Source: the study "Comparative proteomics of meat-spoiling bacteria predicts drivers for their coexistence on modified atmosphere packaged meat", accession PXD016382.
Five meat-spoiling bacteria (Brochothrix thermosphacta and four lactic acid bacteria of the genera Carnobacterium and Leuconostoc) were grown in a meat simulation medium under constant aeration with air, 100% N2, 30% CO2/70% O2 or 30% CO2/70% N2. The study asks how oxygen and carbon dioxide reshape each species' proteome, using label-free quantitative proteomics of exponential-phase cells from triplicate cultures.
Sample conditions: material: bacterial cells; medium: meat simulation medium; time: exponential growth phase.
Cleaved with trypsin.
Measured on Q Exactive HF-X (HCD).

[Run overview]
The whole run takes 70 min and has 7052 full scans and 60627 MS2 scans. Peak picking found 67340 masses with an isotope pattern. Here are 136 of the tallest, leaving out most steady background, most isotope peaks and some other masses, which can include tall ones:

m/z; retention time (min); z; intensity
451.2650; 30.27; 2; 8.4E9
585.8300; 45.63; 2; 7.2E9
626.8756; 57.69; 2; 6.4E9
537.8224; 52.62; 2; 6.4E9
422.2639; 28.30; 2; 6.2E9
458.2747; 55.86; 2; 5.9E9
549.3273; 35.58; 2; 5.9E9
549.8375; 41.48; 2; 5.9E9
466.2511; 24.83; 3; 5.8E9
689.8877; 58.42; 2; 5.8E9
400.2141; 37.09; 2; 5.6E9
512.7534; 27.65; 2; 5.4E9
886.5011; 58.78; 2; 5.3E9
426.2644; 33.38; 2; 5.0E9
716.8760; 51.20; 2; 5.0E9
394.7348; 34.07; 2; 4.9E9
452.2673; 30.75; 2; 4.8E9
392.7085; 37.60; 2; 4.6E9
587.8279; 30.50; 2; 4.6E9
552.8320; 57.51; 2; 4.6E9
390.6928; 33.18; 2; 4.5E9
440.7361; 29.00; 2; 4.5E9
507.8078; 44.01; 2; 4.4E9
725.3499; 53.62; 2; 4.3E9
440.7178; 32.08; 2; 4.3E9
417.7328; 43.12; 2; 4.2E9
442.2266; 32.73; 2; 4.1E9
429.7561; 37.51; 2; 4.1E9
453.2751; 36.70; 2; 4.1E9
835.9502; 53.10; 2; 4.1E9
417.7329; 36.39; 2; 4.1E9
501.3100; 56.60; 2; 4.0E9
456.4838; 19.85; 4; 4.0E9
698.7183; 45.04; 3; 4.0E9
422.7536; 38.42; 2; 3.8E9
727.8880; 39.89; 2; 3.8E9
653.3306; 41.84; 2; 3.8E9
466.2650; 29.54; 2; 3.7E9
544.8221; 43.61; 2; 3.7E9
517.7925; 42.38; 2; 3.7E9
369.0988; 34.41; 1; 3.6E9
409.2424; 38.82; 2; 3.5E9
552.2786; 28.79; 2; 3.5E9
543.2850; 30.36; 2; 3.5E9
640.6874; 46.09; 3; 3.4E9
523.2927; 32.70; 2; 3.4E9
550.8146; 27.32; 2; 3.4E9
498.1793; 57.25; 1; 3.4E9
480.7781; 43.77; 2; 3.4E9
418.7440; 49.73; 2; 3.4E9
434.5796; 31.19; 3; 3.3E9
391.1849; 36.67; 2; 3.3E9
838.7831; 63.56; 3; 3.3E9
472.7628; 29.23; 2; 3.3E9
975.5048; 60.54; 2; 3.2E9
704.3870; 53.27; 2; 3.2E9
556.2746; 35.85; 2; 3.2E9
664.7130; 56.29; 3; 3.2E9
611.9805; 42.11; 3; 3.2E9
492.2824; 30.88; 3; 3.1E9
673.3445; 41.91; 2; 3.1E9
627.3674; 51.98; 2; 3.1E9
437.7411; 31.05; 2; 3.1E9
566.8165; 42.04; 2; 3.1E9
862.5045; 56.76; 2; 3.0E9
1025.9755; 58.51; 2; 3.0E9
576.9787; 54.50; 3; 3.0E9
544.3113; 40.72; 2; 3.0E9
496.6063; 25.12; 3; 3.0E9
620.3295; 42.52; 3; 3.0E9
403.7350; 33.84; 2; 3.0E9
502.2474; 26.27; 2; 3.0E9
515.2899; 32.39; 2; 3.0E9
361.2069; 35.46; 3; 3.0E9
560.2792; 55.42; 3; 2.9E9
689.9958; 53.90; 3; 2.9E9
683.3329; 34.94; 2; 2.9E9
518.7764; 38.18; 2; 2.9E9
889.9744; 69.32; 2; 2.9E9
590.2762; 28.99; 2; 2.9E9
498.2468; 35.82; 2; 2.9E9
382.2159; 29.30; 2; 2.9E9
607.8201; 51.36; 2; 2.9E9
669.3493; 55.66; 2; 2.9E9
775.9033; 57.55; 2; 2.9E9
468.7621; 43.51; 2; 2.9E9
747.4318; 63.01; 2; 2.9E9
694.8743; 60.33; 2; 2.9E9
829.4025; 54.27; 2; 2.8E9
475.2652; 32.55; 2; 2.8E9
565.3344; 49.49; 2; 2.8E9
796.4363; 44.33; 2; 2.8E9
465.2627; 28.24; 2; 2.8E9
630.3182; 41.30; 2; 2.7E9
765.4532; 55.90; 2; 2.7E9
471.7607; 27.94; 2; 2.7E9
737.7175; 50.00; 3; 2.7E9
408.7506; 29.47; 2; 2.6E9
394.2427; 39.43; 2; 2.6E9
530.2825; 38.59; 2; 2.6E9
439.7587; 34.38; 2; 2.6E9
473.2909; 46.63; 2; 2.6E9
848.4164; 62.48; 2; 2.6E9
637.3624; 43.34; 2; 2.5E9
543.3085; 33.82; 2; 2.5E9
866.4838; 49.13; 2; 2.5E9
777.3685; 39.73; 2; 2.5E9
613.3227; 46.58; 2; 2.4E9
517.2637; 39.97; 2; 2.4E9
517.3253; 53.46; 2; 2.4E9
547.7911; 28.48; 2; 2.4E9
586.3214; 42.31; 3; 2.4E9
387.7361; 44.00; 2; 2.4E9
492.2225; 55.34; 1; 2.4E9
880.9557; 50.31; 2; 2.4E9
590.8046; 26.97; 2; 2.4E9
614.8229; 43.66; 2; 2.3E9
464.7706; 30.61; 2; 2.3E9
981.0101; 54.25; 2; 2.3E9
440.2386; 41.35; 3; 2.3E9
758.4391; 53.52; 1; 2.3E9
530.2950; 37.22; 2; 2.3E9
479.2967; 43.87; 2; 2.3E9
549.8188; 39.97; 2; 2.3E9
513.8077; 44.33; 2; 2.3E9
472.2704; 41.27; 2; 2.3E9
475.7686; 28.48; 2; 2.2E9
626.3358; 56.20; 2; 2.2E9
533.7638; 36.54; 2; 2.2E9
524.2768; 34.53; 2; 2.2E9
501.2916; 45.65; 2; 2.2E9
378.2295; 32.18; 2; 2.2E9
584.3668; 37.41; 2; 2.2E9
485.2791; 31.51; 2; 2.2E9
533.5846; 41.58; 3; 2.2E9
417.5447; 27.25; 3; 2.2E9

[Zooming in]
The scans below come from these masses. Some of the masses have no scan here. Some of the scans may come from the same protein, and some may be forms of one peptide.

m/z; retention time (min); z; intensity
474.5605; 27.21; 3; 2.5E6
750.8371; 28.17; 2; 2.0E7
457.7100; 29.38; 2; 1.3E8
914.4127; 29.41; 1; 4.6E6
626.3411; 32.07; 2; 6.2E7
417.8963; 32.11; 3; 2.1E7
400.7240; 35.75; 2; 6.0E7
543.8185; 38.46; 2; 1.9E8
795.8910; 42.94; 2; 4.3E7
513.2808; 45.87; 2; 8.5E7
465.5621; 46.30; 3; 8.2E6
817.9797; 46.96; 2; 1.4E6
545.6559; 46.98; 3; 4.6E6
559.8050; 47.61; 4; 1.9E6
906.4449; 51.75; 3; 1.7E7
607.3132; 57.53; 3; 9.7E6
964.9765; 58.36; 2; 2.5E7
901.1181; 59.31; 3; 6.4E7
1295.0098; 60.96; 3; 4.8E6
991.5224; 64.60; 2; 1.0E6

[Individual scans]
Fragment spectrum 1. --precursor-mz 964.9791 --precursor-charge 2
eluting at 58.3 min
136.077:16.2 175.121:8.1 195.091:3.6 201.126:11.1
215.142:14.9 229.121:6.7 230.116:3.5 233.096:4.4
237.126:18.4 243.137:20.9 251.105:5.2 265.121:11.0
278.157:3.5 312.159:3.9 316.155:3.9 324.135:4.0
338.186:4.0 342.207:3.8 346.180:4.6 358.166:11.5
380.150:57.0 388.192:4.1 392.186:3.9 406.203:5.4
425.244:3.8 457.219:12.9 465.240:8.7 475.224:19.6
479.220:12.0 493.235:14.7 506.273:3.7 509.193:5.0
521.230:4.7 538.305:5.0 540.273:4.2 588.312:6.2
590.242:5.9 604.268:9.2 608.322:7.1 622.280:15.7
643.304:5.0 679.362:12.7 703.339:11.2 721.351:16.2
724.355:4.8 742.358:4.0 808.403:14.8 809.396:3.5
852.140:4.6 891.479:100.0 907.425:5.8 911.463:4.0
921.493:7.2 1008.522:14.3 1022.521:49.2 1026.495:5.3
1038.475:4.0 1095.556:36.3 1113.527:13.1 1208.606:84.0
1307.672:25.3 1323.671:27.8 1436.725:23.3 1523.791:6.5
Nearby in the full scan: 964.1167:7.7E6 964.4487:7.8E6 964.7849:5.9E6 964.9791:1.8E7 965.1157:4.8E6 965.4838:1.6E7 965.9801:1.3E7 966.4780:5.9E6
What each peak is:
175.121 → y1
338.186 → y2
538.305 → y4
891.479 → y7
1022.521 → y8
1208.606 → y9
1307.672 → y10
1436.725 → y11
265.121 → b2
380.150 → b3
493.235 → b4
622.280 → b5
721.351 → b6
907.425 → b7
1038.475 → b8
475.224 → b4-18
604.268 → b5-18
703.339 → b6-18
237.126 → a2
465.240 → a4
201.126 → internal-SL
229.121 → internal-DI
342.207 → internal-IEV
358.166 → internal-DIE
392.186 → internal-YDI
521.230 → internal-YDIE
136.077 → imm. Y
First choice: TYDIEVWMPQQSLYR (0.99)
Protein: Serine--tRNA ligase (serS, A0AB35FZY3)
Likely co-fragmented peptide: EIYSIDISSLEAGTQFR, charge 2, m/z 965.00; its peaks: b2 243.137, b3 406.203, y5 608.322, y6 679.362, y7 808.403, y8 921.493, y9 1008.522, y10 1095.556, y12 1323.671, y14 1523.791

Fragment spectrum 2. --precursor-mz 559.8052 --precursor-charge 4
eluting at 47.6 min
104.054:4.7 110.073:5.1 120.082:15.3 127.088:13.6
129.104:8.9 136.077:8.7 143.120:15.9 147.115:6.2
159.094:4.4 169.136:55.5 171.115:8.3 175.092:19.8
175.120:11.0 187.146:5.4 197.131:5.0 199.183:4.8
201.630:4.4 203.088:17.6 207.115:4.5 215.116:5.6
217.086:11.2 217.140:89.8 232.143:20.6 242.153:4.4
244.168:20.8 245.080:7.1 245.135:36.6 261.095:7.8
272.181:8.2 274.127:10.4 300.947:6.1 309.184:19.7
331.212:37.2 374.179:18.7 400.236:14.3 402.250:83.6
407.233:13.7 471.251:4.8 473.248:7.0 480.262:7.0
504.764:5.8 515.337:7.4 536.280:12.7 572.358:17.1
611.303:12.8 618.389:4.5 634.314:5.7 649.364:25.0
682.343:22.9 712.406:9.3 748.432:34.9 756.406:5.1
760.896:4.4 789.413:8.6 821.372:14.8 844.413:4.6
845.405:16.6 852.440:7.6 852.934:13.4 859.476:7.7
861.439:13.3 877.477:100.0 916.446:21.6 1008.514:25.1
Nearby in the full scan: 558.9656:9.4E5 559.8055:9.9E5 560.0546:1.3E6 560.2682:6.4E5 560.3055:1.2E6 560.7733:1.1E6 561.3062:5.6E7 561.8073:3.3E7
What each peak is:
175.120 → y1
232.143 → y2
331.212 → y3
402.250 → y4
201.630 → y4^2
515.337 → y5
572.358 → y6
245.080 → b2
760.896 → b13^2
789.413 → b14^2
861.439 → b16^2
215.116 → y2-17
852.440 → b16-18^2
217.086 → a2
242.153 → internal-GLA
110.073 → imm. H
First choice: DEDNKLQLVHTLNGSGLAVGR (0.90)
Protein: Serine--tRNA ligase (serS, A0AB35FZY3)
Likely co-fragmented peptide: AMAYAMFASR, charge 2, m/z 559.77; its peaks: b2 203.088, b3 274.127, y4 480.262, y5 611.303, y6 682.343, y7 845.405, y8 916.446

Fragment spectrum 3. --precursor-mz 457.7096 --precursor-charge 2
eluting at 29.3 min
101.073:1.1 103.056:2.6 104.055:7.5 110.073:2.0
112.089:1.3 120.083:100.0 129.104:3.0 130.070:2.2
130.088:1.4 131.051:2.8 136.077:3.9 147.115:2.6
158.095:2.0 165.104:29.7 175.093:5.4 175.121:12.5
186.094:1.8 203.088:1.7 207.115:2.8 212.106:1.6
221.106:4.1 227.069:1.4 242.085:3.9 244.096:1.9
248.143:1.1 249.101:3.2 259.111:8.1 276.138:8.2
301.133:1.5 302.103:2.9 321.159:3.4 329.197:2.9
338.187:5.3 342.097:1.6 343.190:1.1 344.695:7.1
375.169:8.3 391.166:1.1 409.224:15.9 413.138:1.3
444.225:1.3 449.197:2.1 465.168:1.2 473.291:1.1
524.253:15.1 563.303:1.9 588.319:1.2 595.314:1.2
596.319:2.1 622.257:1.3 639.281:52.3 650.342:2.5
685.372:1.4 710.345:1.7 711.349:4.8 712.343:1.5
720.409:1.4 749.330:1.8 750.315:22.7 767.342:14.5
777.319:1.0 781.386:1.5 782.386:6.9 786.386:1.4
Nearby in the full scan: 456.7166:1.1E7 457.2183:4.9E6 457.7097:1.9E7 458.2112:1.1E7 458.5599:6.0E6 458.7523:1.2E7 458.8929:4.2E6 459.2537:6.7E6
What each peak is:
175.121 → y1
338.187 → y2
409.224 → y3
524.253 → y4
639.281 → y5
767.342 → y6
276.138 → b2
391.166 → b3
158.095 → y1-17
321.159 → y2-17
622.257 → y5-17
749.330 → y6-18
750.315 → y6-17
375.169 → y6-18^2
259.111 → b2-17
248.143 → a2
449.197 → precursor-17^2
244.096 → internal-QD
302.103 → internal-DDA
465.168 → internal-DDAY
101.073 → imm. Q
112.089 → imm. R-17
120.083 → imm. F
136.077 → imm. Y
First choice: FQDDAYR (0.99)
Protein: Serine--tRNA ligase (serS, A0AB35FZY3)

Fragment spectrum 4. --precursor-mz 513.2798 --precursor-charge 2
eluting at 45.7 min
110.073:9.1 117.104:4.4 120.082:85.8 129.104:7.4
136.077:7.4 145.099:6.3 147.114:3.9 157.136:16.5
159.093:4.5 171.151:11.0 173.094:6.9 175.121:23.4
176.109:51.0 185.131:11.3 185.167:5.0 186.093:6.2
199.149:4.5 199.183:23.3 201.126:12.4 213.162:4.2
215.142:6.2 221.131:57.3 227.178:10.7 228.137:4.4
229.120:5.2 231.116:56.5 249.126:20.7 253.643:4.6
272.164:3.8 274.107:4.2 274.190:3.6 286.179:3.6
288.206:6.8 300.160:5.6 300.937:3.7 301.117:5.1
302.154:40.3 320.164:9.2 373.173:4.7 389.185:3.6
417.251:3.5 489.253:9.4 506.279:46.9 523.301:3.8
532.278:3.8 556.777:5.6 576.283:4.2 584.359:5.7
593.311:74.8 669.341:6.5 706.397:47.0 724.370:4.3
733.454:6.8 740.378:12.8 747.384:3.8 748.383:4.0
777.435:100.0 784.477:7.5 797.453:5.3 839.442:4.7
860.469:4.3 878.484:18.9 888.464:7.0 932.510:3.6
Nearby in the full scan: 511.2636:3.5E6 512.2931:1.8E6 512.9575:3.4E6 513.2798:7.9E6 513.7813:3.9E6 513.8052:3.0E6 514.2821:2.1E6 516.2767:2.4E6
What each peak is:
175.121 → y1
506.279 → y4
253.643 → y4^2
593.311 → y5
706.397 → y6
777.435 → y7
878.484 → y8
249.126 → b2
320.164 → b3
489.253 → y4-17
576.283 → y5-17
860.469 → y8-18
231.116 → b2-18
302.154 → b3-18
221.131 → a2
145.099 → internal-TA-28
157.136 → internal-AL-28
173.094 → internal-TA
185.131 → internal-AL
201.126 → internal-LS
272.164 → internal-ALS
286.179 → internal-TAL
120.082 → imm. F
First choice: FTALSPSFR (0.99)
Protein: Serine--tRNA ligase (serS, A0AB35FZY3)
Likely co-fragmented peptide: IIVVSDAVAHDELR, charge 3, m/z 512.96; its peaks: b2 227.178, y2 288.206, y3 417.251, y4 532.278, y5 669.341, y6 740.378, y7 839.442

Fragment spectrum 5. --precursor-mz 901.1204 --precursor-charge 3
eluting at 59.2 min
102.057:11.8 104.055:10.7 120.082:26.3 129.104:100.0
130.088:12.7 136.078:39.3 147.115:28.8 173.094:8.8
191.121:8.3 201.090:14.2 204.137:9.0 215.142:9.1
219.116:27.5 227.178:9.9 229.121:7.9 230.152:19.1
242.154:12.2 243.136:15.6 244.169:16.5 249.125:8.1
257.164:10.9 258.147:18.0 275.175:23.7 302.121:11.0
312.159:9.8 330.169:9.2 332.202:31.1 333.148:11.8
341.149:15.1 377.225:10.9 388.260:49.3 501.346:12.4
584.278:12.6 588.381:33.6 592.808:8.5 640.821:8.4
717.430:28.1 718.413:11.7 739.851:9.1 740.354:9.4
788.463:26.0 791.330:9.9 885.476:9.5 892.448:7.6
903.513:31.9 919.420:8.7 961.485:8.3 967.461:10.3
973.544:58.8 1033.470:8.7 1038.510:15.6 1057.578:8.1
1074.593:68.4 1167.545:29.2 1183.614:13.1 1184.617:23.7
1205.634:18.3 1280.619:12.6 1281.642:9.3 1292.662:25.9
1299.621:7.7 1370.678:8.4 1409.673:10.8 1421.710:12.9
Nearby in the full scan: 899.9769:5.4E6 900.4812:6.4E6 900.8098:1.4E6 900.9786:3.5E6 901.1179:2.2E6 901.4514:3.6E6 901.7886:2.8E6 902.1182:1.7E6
What each peak is:
147.115 → y1
275.175 → y2
388.260 → y3
501.346 → y4
588.381 → y5
717.430 → y6
788.463 → y7
973.544 → y9
1074.593 → y10
1205.634 → y11
1292.662 → y12
1421.710 → y13
249.125 → b2
377.225 → b3
967.461 → b8
1038.510 → b9
1167.545 → b10
584.278 → b10^2
1280.619 → b11
640.821 → b11^2
1409.673 → b12
129.104 → y1-18
130.088 → y1-17
257.164 → y2-18
258.147 → y2-17
885.476 → y8-17
739.851 → b13-18^2
173.094 → internal-TA
201.090 → internal-AE
215.142 → internal-EL-28
227.178 → internal-IL
230.152 → internal-TK
242.154 → internal-LQ
243.136 → internal-EL
312.159 → internal-LES-18
330.169 → internal-LES
341.149 → internal-PDQ
102.057 → imm. E
104.055 → imm. M
120.082 → imm. F
136.078 → imm. Y
740.354 → b13-18^2+i
First choice: FTKPDQSYAELESMTANAESILQK (0.99)
Protein: Serine--tRNA ligase (serS, A0AB35FZY3)

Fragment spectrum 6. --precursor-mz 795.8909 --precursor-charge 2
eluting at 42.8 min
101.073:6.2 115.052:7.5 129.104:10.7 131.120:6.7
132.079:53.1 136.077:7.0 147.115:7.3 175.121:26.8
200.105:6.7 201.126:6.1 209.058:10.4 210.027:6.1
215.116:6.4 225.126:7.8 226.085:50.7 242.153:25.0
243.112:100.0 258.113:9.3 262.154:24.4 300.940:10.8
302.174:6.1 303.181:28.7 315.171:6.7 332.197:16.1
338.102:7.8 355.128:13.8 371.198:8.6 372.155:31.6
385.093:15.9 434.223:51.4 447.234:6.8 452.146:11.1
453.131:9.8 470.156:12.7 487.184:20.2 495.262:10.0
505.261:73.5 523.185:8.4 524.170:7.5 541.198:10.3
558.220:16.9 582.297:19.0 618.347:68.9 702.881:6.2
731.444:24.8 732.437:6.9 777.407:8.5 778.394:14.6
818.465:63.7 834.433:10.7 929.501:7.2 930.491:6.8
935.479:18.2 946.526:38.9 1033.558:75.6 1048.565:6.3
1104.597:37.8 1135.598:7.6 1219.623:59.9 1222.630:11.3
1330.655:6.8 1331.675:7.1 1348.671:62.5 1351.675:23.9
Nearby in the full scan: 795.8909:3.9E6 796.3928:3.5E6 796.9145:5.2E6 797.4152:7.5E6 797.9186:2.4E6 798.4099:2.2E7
What each peak is:
175.121 → y1
303.181 → y2
434.223 → y3
505.261 → y4
618.347 → y5
818.465 → y7
946.526 → y8
1033.558 → y9
1104.597 → y10
1219.623 → y11
1348.671 → y12
243.112 → b2
372.155 → b3
487.184 → b4
558.220 → b5
929.501 → y8-17
1330.655 → y12-18
226.085 → b2-17
355.128 → b3-17
470.156 → b4-17
541.198 → b5-17
215.116 → a2
201.126 → internal-SI
258.113 → internal-QE
101.073 → imm. Q
First choice: NQEDASQSILAMQR (0.99)
Protein: Serine--tRNA ligase (serS, A0AB35FZY3)

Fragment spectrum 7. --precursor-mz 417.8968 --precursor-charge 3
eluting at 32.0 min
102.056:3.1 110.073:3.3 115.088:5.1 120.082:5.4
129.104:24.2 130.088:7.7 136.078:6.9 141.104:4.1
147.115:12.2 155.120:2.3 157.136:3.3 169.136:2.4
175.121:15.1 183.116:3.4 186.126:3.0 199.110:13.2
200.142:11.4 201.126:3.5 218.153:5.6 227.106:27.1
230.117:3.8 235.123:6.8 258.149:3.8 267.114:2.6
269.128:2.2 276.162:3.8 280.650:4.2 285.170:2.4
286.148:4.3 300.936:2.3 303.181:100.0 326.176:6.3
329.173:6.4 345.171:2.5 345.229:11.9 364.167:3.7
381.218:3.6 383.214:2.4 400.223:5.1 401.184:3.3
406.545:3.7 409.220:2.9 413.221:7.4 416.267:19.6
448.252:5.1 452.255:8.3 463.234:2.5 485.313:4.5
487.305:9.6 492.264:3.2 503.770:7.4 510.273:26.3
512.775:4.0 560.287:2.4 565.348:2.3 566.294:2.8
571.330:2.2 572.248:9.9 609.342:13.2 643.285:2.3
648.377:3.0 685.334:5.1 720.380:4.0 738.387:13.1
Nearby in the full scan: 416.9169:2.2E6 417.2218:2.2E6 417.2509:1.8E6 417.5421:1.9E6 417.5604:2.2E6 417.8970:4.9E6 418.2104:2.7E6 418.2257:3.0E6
What each peak is:
147.115 → y1
218.153 → y2
381.218 → y3
452.255 → y4
448.252 → y8^2
512.775 → y9^2
129.104 → y1-18
130.088 → y1-17
201.126 → y2-17
503.770 → y9-18^2
200.142 → a2
102.056 → imm. E
136.078 → imm. Y
First choice: NIESDKIAYAK (0.90)
Protein: Serine--tRNA ligase (serS, A0AB35FZY3)

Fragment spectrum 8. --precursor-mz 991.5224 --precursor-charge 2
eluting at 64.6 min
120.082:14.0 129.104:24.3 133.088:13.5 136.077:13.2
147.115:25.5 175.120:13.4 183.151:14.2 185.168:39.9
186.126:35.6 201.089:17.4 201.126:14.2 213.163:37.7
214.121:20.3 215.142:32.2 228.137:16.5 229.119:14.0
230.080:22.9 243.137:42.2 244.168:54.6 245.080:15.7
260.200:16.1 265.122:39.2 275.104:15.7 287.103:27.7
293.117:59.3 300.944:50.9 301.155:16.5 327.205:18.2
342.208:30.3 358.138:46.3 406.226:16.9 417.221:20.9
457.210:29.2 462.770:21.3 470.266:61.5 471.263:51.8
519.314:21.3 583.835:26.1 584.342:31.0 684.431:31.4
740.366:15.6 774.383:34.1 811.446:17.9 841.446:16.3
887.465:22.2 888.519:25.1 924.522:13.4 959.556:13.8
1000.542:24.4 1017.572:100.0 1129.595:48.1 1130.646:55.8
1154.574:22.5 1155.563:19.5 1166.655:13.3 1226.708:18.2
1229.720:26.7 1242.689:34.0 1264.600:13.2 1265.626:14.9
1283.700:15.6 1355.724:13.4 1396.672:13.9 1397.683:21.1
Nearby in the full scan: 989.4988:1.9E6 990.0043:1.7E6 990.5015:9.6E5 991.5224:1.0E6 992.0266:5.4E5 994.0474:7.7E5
What each peak is:
175.120 → y1
774.383 → y6
887.465 → y7
1000.542 → y8
1129.595 → y9
1242.689 → y10
841.446 → y14^2
214.121 → b2
301.155 → b3
740.366 → b7
186.126 → a2
First choice: (+57.02)-GVSPDNLIELLNLDQER (0.75); alternatively another sequence or form (0.25)
Protein: Serine--tRNA ligase (serS, A0AB35FZY3), if the peptide is right

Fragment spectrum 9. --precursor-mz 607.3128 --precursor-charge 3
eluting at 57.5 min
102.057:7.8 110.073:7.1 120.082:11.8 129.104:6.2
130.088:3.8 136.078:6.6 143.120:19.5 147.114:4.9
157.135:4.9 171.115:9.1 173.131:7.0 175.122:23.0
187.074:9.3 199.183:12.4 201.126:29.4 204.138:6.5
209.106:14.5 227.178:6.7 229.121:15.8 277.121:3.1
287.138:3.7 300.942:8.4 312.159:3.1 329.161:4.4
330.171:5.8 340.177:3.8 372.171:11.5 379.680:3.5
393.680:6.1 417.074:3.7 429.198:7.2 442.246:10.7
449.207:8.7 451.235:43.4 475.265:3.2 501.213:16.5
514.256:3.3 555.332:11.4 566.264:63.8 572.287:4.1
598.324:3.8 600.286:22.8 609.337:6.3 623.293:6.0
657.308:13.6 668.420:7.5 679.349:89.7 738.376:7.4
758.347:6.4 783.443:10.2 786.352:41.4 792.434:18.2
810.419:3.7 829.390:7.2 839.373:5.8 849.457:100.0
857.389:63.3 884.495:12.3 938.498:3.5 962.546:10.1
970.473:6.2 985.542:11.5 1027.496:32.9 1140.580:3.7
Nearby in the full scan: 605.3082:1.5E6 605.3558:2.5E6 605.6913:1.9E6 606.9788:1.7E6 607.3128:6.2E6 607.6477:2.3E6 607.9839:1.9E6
What each peak is:
175.122 → y1
451.235 → y3
566.264 → y4
679.349 → y5
340.177 → y5^2
792.434 → y6
849.457 → y7
962.546 → y8
209.106 → b2
372.171 → b3
501.213 → b4
600.286 → b5
657.308 → b6
329.161 → b6^2
786.352 → b7
393.680 → b7^2
857.389 → b8
429.198 → b8^2
970.473 → b9
1027.496 → b10
514.256 → b10^2
1140.580 → b11
287.138 → y2-17
839.373 → b8-18
572.287 → a5
829.390 → a8
143.120 → internal-LG-28
171.115 → internal-LG
187.074 → internal-GE
199.183 → internal-IL-28
201.126 → internal-EV-28
227.178 → internal-IL
229.121 → internal-EV
277.121 → internal-FE
449.207 → internal-YEVG
102.057 → imm. E
110.073 → imm. H
120.082 → imm. F
136.078 → imm. Y
First choice: AHYEVGEALGILDFER picked at isotope +1 (0.99)
Protein: Serine--tRNA ligase (serS, A0AB35FZY3)

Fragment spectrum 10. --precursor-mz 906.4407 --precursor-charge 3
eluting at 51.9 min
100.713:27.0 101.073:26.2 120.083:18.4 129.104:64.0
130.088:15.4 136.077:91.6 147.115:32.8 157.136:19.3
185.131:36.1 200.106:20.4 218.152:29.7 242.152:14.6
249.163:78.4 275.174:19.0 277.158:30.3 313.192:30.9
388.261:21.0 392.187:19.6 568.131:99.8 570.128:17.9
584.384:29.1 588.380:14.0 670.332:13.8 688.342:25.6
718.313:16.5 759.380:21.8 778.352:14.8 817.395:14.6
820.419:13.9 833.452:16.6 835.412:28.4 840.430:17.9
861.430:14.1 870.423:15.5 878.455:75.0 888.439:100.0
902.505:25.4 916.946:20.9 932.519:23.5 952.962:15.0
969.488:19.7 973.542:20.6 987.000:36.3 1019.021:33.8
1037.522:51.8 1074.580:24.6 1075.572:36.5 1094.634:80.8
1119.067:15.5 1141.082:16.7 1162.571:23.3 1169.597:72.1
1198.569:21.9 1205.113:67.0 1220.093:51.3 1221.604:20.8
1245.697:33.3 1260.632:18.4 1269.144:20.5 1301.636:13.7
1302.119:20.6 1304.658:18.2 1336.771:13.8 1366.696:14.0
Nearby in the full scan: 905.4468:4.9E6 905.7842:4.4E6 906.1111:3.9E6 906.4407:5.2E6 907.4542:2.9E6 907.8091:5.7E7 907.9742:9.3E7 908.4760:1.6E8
Compared with scan 5, this peptide measures about 15.96 Da heavier. Recurring here: that scan's y1, y2, y3, y5, y9 and y10.
What each peak is:
147.115 → y1
275.174 → y2
388.261 → y3
588.380 → y5
902.505 → y8
973.542 → y9
1074.580 → y10
840.430 → y15^2
129.104 → y1-18
130.088 → y1-17
101.073 → imm. Q
120.083 → imm. F
136.077 → imm. Y
First choice: FTKPDQSYAELESM(+15.99)TANAESILQK (0.90)
Protein: Serine--tRNA ligase (serS, A0AB35FZY3)

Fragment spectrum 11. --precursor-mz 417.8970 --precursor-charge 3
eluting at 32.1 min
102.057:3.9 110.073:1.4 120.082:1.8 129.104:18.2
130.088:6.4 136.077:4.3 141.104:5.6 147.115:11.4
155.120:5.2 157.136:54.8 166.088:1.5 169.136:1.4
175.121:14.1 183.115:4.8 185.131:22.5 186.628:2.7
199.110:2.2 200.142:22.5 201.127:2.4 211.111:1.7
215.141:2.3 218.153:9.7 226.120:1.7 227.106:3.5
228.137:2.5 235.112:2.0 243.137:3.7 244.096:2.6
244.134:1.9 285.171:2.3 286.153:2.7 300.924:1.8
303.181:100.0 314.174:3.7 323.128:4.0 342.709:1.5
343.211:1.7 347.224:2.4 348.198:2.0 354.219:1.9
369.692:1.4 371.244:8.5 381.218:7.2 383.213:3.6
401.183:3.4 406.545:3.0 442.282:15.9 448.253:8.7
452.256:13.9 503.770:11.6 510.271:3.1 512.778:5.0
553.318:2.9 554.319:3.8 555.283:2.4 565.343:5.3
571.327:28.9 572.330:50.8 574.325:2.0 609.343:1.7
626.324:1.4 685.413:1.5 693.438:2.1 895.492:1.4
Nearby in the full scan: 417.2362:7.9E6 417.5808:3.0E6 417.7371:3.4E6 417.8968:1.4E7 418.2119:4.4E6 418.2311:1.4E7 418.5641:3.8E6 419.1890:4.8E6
The same precursor as scan 7 and at about the same time. The peaks in common include that scan's y1, y2, y3, y4, y8^2 and y9^2.
What each peak is:
147.115 → y1
218.153 → y2
381.218 → y3
452.256 → y4
565.343 → y5
693.438 → y6
347.224 → y6^2
895.492 → y8
448.253 → y8^2
512.778 → y9^2
228.137 → b2
129.104 → y1-18
130.088 → y1-17
201.127 → y2-17
503.770 → y9-18^2
211.111 → b2-17
200.142 → a2
348.198 → internal-IAY
102.057 → imm. E
136.077 → imm. Y
First choice: NIESDKIAYAK (0.99)
Protein: Serine--tRNA ligase (serS, A0AB35FZY3)

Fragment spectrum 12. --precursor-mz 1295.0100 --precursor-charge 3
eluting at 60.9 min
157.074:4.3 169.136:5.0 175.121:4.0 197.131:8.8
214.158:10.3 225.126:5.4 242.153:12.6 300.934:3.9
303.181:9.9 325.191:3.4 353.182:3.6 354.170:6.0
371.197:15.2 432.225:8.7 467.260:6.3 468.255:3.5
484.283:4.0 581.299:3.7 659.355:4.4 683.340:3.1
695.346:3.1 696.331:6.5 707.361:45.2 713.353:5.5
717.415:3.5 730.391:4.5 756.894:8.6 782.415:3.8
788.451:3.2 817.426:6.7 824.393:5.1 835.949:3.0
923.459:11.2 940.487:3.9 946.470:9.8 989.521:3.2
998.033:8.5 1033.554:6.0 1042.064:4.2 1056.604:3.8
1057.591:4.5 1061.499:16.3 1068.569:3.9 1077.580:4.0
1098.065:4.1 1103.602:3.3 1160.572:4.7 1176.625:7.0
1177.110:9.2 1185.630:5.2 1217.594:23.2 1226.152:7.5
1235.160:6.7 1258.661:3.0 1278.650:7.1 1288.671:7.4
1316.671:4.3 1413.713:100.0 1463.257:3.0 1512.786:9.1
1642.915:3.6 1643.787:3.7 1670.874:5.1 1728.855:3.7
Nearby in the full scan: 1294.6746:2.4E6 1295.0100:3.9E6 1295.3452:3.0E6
What each peak is:
175.121 → y1
303.181 → y2
432.225 → y3
659.355 → y5
730.391 → y6
817.426 → y7
946.470 → y8
1061.499 → y9
1160.572 → y10
1217.594 → y11
1316.671 → y12
1413.713 → y13
707.361 → y13^2
1512.786 → y14
756.894 → y14^2
1728.855 → y16
1098.065 → y21^2
1258.661 → y24^2
242.153 → b2
371.197 → b3
484.283 → b4
713.353 → b6
940.487 → b8
1042.064 → b19^2
1077.580 → b20^2
1185.630 → b22^2
1235.160 → b23^2
1463.257 → y28-17^2
225.126 → b2-17
354.170 → b3-17
467.260 → b4-17
581.299 → b5-17
695.346 → b6-18
696.331 → b6-17
824.393 → b7-17
923.459 → b8-17
1278.650 → b11-17
1670.874 → b15-17
998.033 → b18-17^2
1033.554 → b19-17^2
1068.569 → b20-18^2
1176.625 → b22-18^2
1177.110 → b22-17^2
1226.152 → b23-18^2
214.158 → a2
1288.671 → precursor-18^3
169.136 → internal-VP-28
197.131 → internal-VP
325.191 → internal-LPN
First choice: QLELNDQVQNLAAHLPNLAASEVPVGVDESANIEQR picked at isotope +1 (0.99)
Protein: Serine--tRNA ligase (serS, A0AB35FZY3)

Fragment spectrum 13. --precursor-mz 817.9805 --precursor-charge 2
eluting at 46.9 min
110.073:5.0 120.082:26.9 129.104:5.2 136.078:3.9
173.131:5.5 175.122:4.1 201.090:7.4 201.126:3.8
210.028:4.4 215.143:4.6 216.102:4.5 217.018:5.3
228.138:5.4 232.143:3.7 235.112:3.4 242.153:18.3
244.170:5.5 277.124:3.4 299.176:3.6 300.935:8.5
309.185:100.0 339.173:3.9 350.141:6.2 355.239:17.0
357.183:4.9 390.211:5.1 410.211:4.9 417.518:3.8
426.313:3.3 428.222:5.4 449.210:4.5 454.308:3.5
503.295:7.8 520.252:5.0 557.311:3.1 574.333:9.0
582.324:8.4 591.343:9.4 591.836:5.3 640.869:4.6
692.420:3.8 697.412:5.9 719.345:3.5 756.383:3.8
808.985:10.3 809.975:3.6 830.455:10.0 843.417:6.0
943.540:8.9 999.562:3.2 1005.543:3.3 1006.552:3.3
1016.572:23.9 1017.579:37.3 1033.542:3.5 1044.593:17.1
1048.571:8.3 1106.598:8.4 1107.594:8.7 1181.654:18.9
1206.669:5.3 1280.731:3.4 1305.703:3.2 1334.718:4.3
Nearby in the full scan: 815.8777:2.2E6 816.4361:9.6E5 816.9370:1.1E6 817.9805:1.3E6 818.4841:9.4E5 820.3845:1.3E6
What each peak is:
175.122 → y1
232.143 → y2
830.455 → y9
943.540 → y10
1044.593 → y11
1181.654 → y12
1280.731 → y13
640.869 → y13^2
697.412 → y14^2
242.153 → b2
355.239 → b3
454.308 → b4
692.420 → b6
582.324 → y12-18^2
426.313 → a4
808.985 → precursor-18^2
228.138 → internal-AVG
110.073 → imm. H
First choice: LQLVHTLNGSGLAVGR (0.99)
Protein: Serine--tRNA ligase (serS, A0AB35FZY3)

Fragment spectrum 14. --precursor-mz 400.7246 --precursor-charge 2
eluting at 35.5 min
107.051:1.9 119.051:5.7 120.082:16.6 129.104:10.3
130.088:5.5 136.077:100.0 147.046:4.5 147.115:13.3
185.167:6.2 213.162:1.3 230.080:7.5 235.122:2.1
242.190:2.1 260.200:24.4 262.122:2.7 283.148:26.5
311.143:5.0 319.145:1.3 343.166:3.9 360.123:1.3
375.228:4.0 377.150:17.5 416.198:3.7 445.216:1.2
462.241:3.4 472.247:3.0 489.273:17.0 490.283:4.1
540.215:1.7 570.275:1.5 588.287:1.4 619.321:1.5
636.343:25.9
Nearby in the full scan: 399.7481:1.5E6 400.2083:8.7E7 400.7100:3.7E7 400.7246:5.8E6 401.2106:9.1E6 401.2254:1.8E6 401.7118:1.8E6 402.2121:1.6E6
What each peak is: none made
First choice: unidentified

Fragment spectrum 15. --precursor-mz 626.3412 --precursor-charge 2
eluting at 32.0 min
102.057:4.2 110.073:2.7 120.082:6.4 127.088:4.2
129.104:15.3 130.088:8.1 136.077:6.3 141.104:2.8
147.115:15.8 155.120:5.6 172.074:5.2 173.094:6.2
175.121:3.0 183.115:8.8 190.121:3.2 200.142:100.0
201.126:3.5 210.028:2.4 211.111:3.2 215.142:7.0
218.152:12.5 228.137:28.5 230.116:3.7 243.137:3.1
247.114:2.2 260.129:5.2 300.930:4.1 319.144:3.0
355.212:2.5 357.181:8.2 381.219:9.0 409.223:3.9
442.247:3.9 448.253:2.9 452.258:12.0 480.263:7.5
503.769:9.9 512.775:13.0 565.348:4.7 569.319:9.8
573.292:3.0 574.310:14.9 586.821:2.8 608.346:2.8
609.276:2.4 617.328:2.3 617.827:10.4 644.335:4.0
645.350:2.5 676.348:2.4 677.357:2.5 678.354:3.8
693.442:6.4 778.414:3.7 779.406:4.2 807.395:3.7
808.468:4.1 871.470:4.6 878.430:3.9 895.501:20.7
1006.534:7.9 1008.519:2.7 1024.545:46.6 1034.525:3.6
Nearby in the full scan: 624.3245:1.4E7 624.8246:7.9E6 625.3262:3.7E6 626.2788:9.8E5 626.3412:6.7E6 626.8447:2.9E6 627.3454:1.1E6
Same neutral mass as scan 7, at another charge and at about the same time. Shared peaks include that scan's y1, y2, y3, y4, y8^2 and y9^2.
What each peak is:
147.115 → y1
218.152 → y2
381.219 → y3
452.258 → y4
565.348 → y5
693.442 → y6
808.468 → y7
895.501 → y8
448.253 → y8^2
1024.545 → y9
512.775 → y9^2
569.319 → y10^2
228.137 → b2
357.181 → b3
871.470 → b8
1034.525 → b9
129.104 → y1-18
130.088 → y1-17
201.126 → y2-17
1006.534 → y9-18
503.769 → y9-18^2
211.111 → b2-17
200.142 → a2
617.827 → precursor-17^2
215.142 → internal-IE-28
243.137 → internal-IE
102.057 → imm. E
136.077 → imm. Y
First choice: NIESDKIAYAK (0.99)
Protein: Serine--tRNA ligase (serS, A0AB35FZY3)

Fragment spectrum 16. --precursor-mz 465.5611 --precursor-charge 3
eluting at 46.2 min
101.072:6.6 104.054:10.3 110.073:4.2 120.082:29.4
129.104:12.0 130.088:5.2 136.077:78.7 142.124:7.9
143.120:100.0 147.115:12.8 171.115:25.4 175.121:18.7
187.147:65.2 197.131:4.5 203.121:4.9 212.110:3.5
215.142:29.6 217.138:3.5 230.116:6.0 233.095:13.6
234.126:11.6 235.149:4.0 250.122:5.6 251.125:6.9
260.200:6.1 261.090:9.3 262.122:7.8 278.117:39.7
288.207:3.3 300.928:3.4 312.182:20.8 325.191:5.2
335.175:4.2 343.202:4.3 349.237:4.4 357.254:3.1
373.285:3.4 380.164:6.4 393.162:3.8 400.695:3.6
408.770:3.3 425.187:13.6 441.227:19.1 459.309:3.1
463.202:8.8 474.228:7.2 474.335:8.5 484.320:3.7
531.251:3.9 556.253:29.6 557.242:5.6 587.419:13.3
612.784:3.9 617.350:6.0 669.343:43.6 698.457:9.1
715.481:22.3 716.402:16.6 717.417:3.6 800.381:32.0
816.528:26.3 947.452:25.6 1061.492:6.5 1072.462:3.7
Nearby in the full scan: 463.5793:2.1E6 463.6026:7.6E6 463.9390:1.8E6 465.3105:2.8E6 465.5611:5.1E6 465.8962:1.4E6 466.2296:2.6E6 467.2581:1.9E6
What each peak is:
175.121 → y1
312.182 → y2
441.227 → y3
556.253 → y4
669.343 → y5
335.175 → y5^2
800.381 → y6
400.695 → y6^2
947.452 → y7
474.228 → y7^2
1061.492 → y8
531.251 → y8^2
612.784 → y9^2
171.115 → b2
212.110 → y3-18^2
143.120 → a2
234.126 → internal-NF-28
250.122 → internal-YN-28
262.122 → internal-NF
278.117 → internal-YN
393.162 → internal-NFM
425.187 → internal-YNF
104.054 → imm. M
110.073 → imm. H
120.082 → imm. F
136.077 → imm. Y
First choice: AVYNFMLDEHR (0.99)
Protein: Serine--tRNA ligase (serS, A0AB35FZY3)
Likely co-fragmented peptide: ITQITILK, charge 2, m/z 465.31; its peaks: y1 147.115, b2 215.142, y2 260.200, b3 343.202, y3 373.285, y4 474.335, y5 587.419, y6 715.481, y7 816.528

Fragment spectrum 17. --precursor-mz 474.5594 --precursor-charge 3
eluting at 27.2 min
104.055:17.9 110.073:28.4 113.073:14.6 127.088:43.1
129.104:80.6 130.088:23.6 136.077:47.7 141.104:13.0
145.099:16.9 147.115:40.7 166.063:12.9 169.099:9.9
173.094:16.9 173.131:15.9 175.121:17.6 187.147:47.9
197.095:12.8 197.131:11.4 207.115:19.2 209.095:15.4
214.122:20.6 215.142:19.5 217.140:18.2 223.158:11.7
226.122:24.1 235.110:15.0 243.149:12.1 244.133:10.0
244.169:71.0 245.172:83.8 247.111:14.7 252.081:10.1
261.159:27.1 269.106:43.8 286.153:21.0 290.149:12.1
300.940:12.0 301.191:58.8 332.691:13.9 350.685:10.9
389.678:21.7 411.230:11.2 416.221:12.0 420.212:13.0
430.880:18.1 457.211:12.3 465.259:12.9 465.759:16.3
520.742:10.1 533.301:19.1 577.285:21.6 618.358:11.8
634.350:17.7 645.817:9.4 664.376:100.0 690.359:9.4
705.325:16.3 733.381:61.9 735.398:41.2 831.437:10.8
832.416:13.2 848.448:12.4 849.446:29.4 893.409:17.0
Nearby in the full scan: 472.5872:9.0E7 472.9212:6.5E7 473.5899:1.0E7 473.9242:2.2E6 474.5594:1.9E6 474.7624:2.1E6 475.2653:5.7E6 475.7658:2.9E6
What each peak is:
147.115 → y1
261.159 → y2
520.742 → y8^2
577.285 → y9^2
645.817 → y10^2
430.880 → y10^3
269.106 → b2
129.104 → y1-18
130.088 → y1-17
243.149 → y2-18
244.133 → y2-17
104.055 → imm. M
110.073 → imm. H
136.077 → imm. Y
First choice: MHITYRDEDNK (0.95)
Protein: Serine--tRNA ligase (serS, A0AB35FZY3)

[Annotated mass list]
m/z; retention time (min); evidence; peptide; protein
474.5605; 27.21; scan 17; MHITYRDEDNK; serS
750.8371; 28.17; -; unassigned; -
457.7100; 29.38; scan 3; FQDDAYR; serS
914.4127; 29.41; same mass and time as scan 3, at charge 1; FQDDAYR; serS
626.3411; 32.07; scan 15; NIESDKIAYAK; serS
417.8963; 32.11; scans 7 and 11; NIESDKIAYAK; serS
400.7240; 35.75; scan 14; unassigned; -
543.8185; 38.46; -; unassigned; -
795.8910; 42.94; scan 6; NQEDASQSILAMQR; serS
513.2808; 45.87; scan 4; FTALSPSFR; serS
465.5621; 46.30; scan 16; AVYNFMLDEHR; serS
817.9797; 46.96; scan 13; LQLVHTLNGSGLAVGR; serS
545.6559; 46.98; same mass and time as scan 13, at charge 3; LQLVHTLNGSGLAVGR; serS
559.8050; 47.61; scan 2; DEDNKLQLVHTLNGSGLAVGR; serS
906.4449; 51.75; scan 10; FTKPDQSYAELESM(+15.99)TANAESILQK; serS
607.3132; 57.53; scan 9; AHYEVGEALGILDFER picked at isotope +1; serS
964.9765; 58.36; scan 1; TYDIEVWMPQQSLYR; serS
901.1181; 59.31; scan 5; FTKPDQSYAELESMTANAESILQK; serS
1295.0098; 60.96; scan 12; QLELNDQVQNLAAHLPNLAASEVPVGVDESANIEQR picked at isotope +1; serS
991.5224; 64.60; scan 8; (+57.02)-GVSPDNLIELLNLDQER (uncertain); serS, if the peptide is right

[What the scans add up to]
- Scans 1, 2, 3, 4, 5, 6, 7, 9, 10, 11, 12, 13, 15, 16 and 17: 12 peptides of Serine--tRNA ligase (serS, A0AB35FZY3). These scans cover residues 53-63, 65-78, 90-125, 148-163, 185-195, 222-228, 262-270, 297-320, 342-356 and 372-398 of its 436 residues. Scan 8 may belong here too.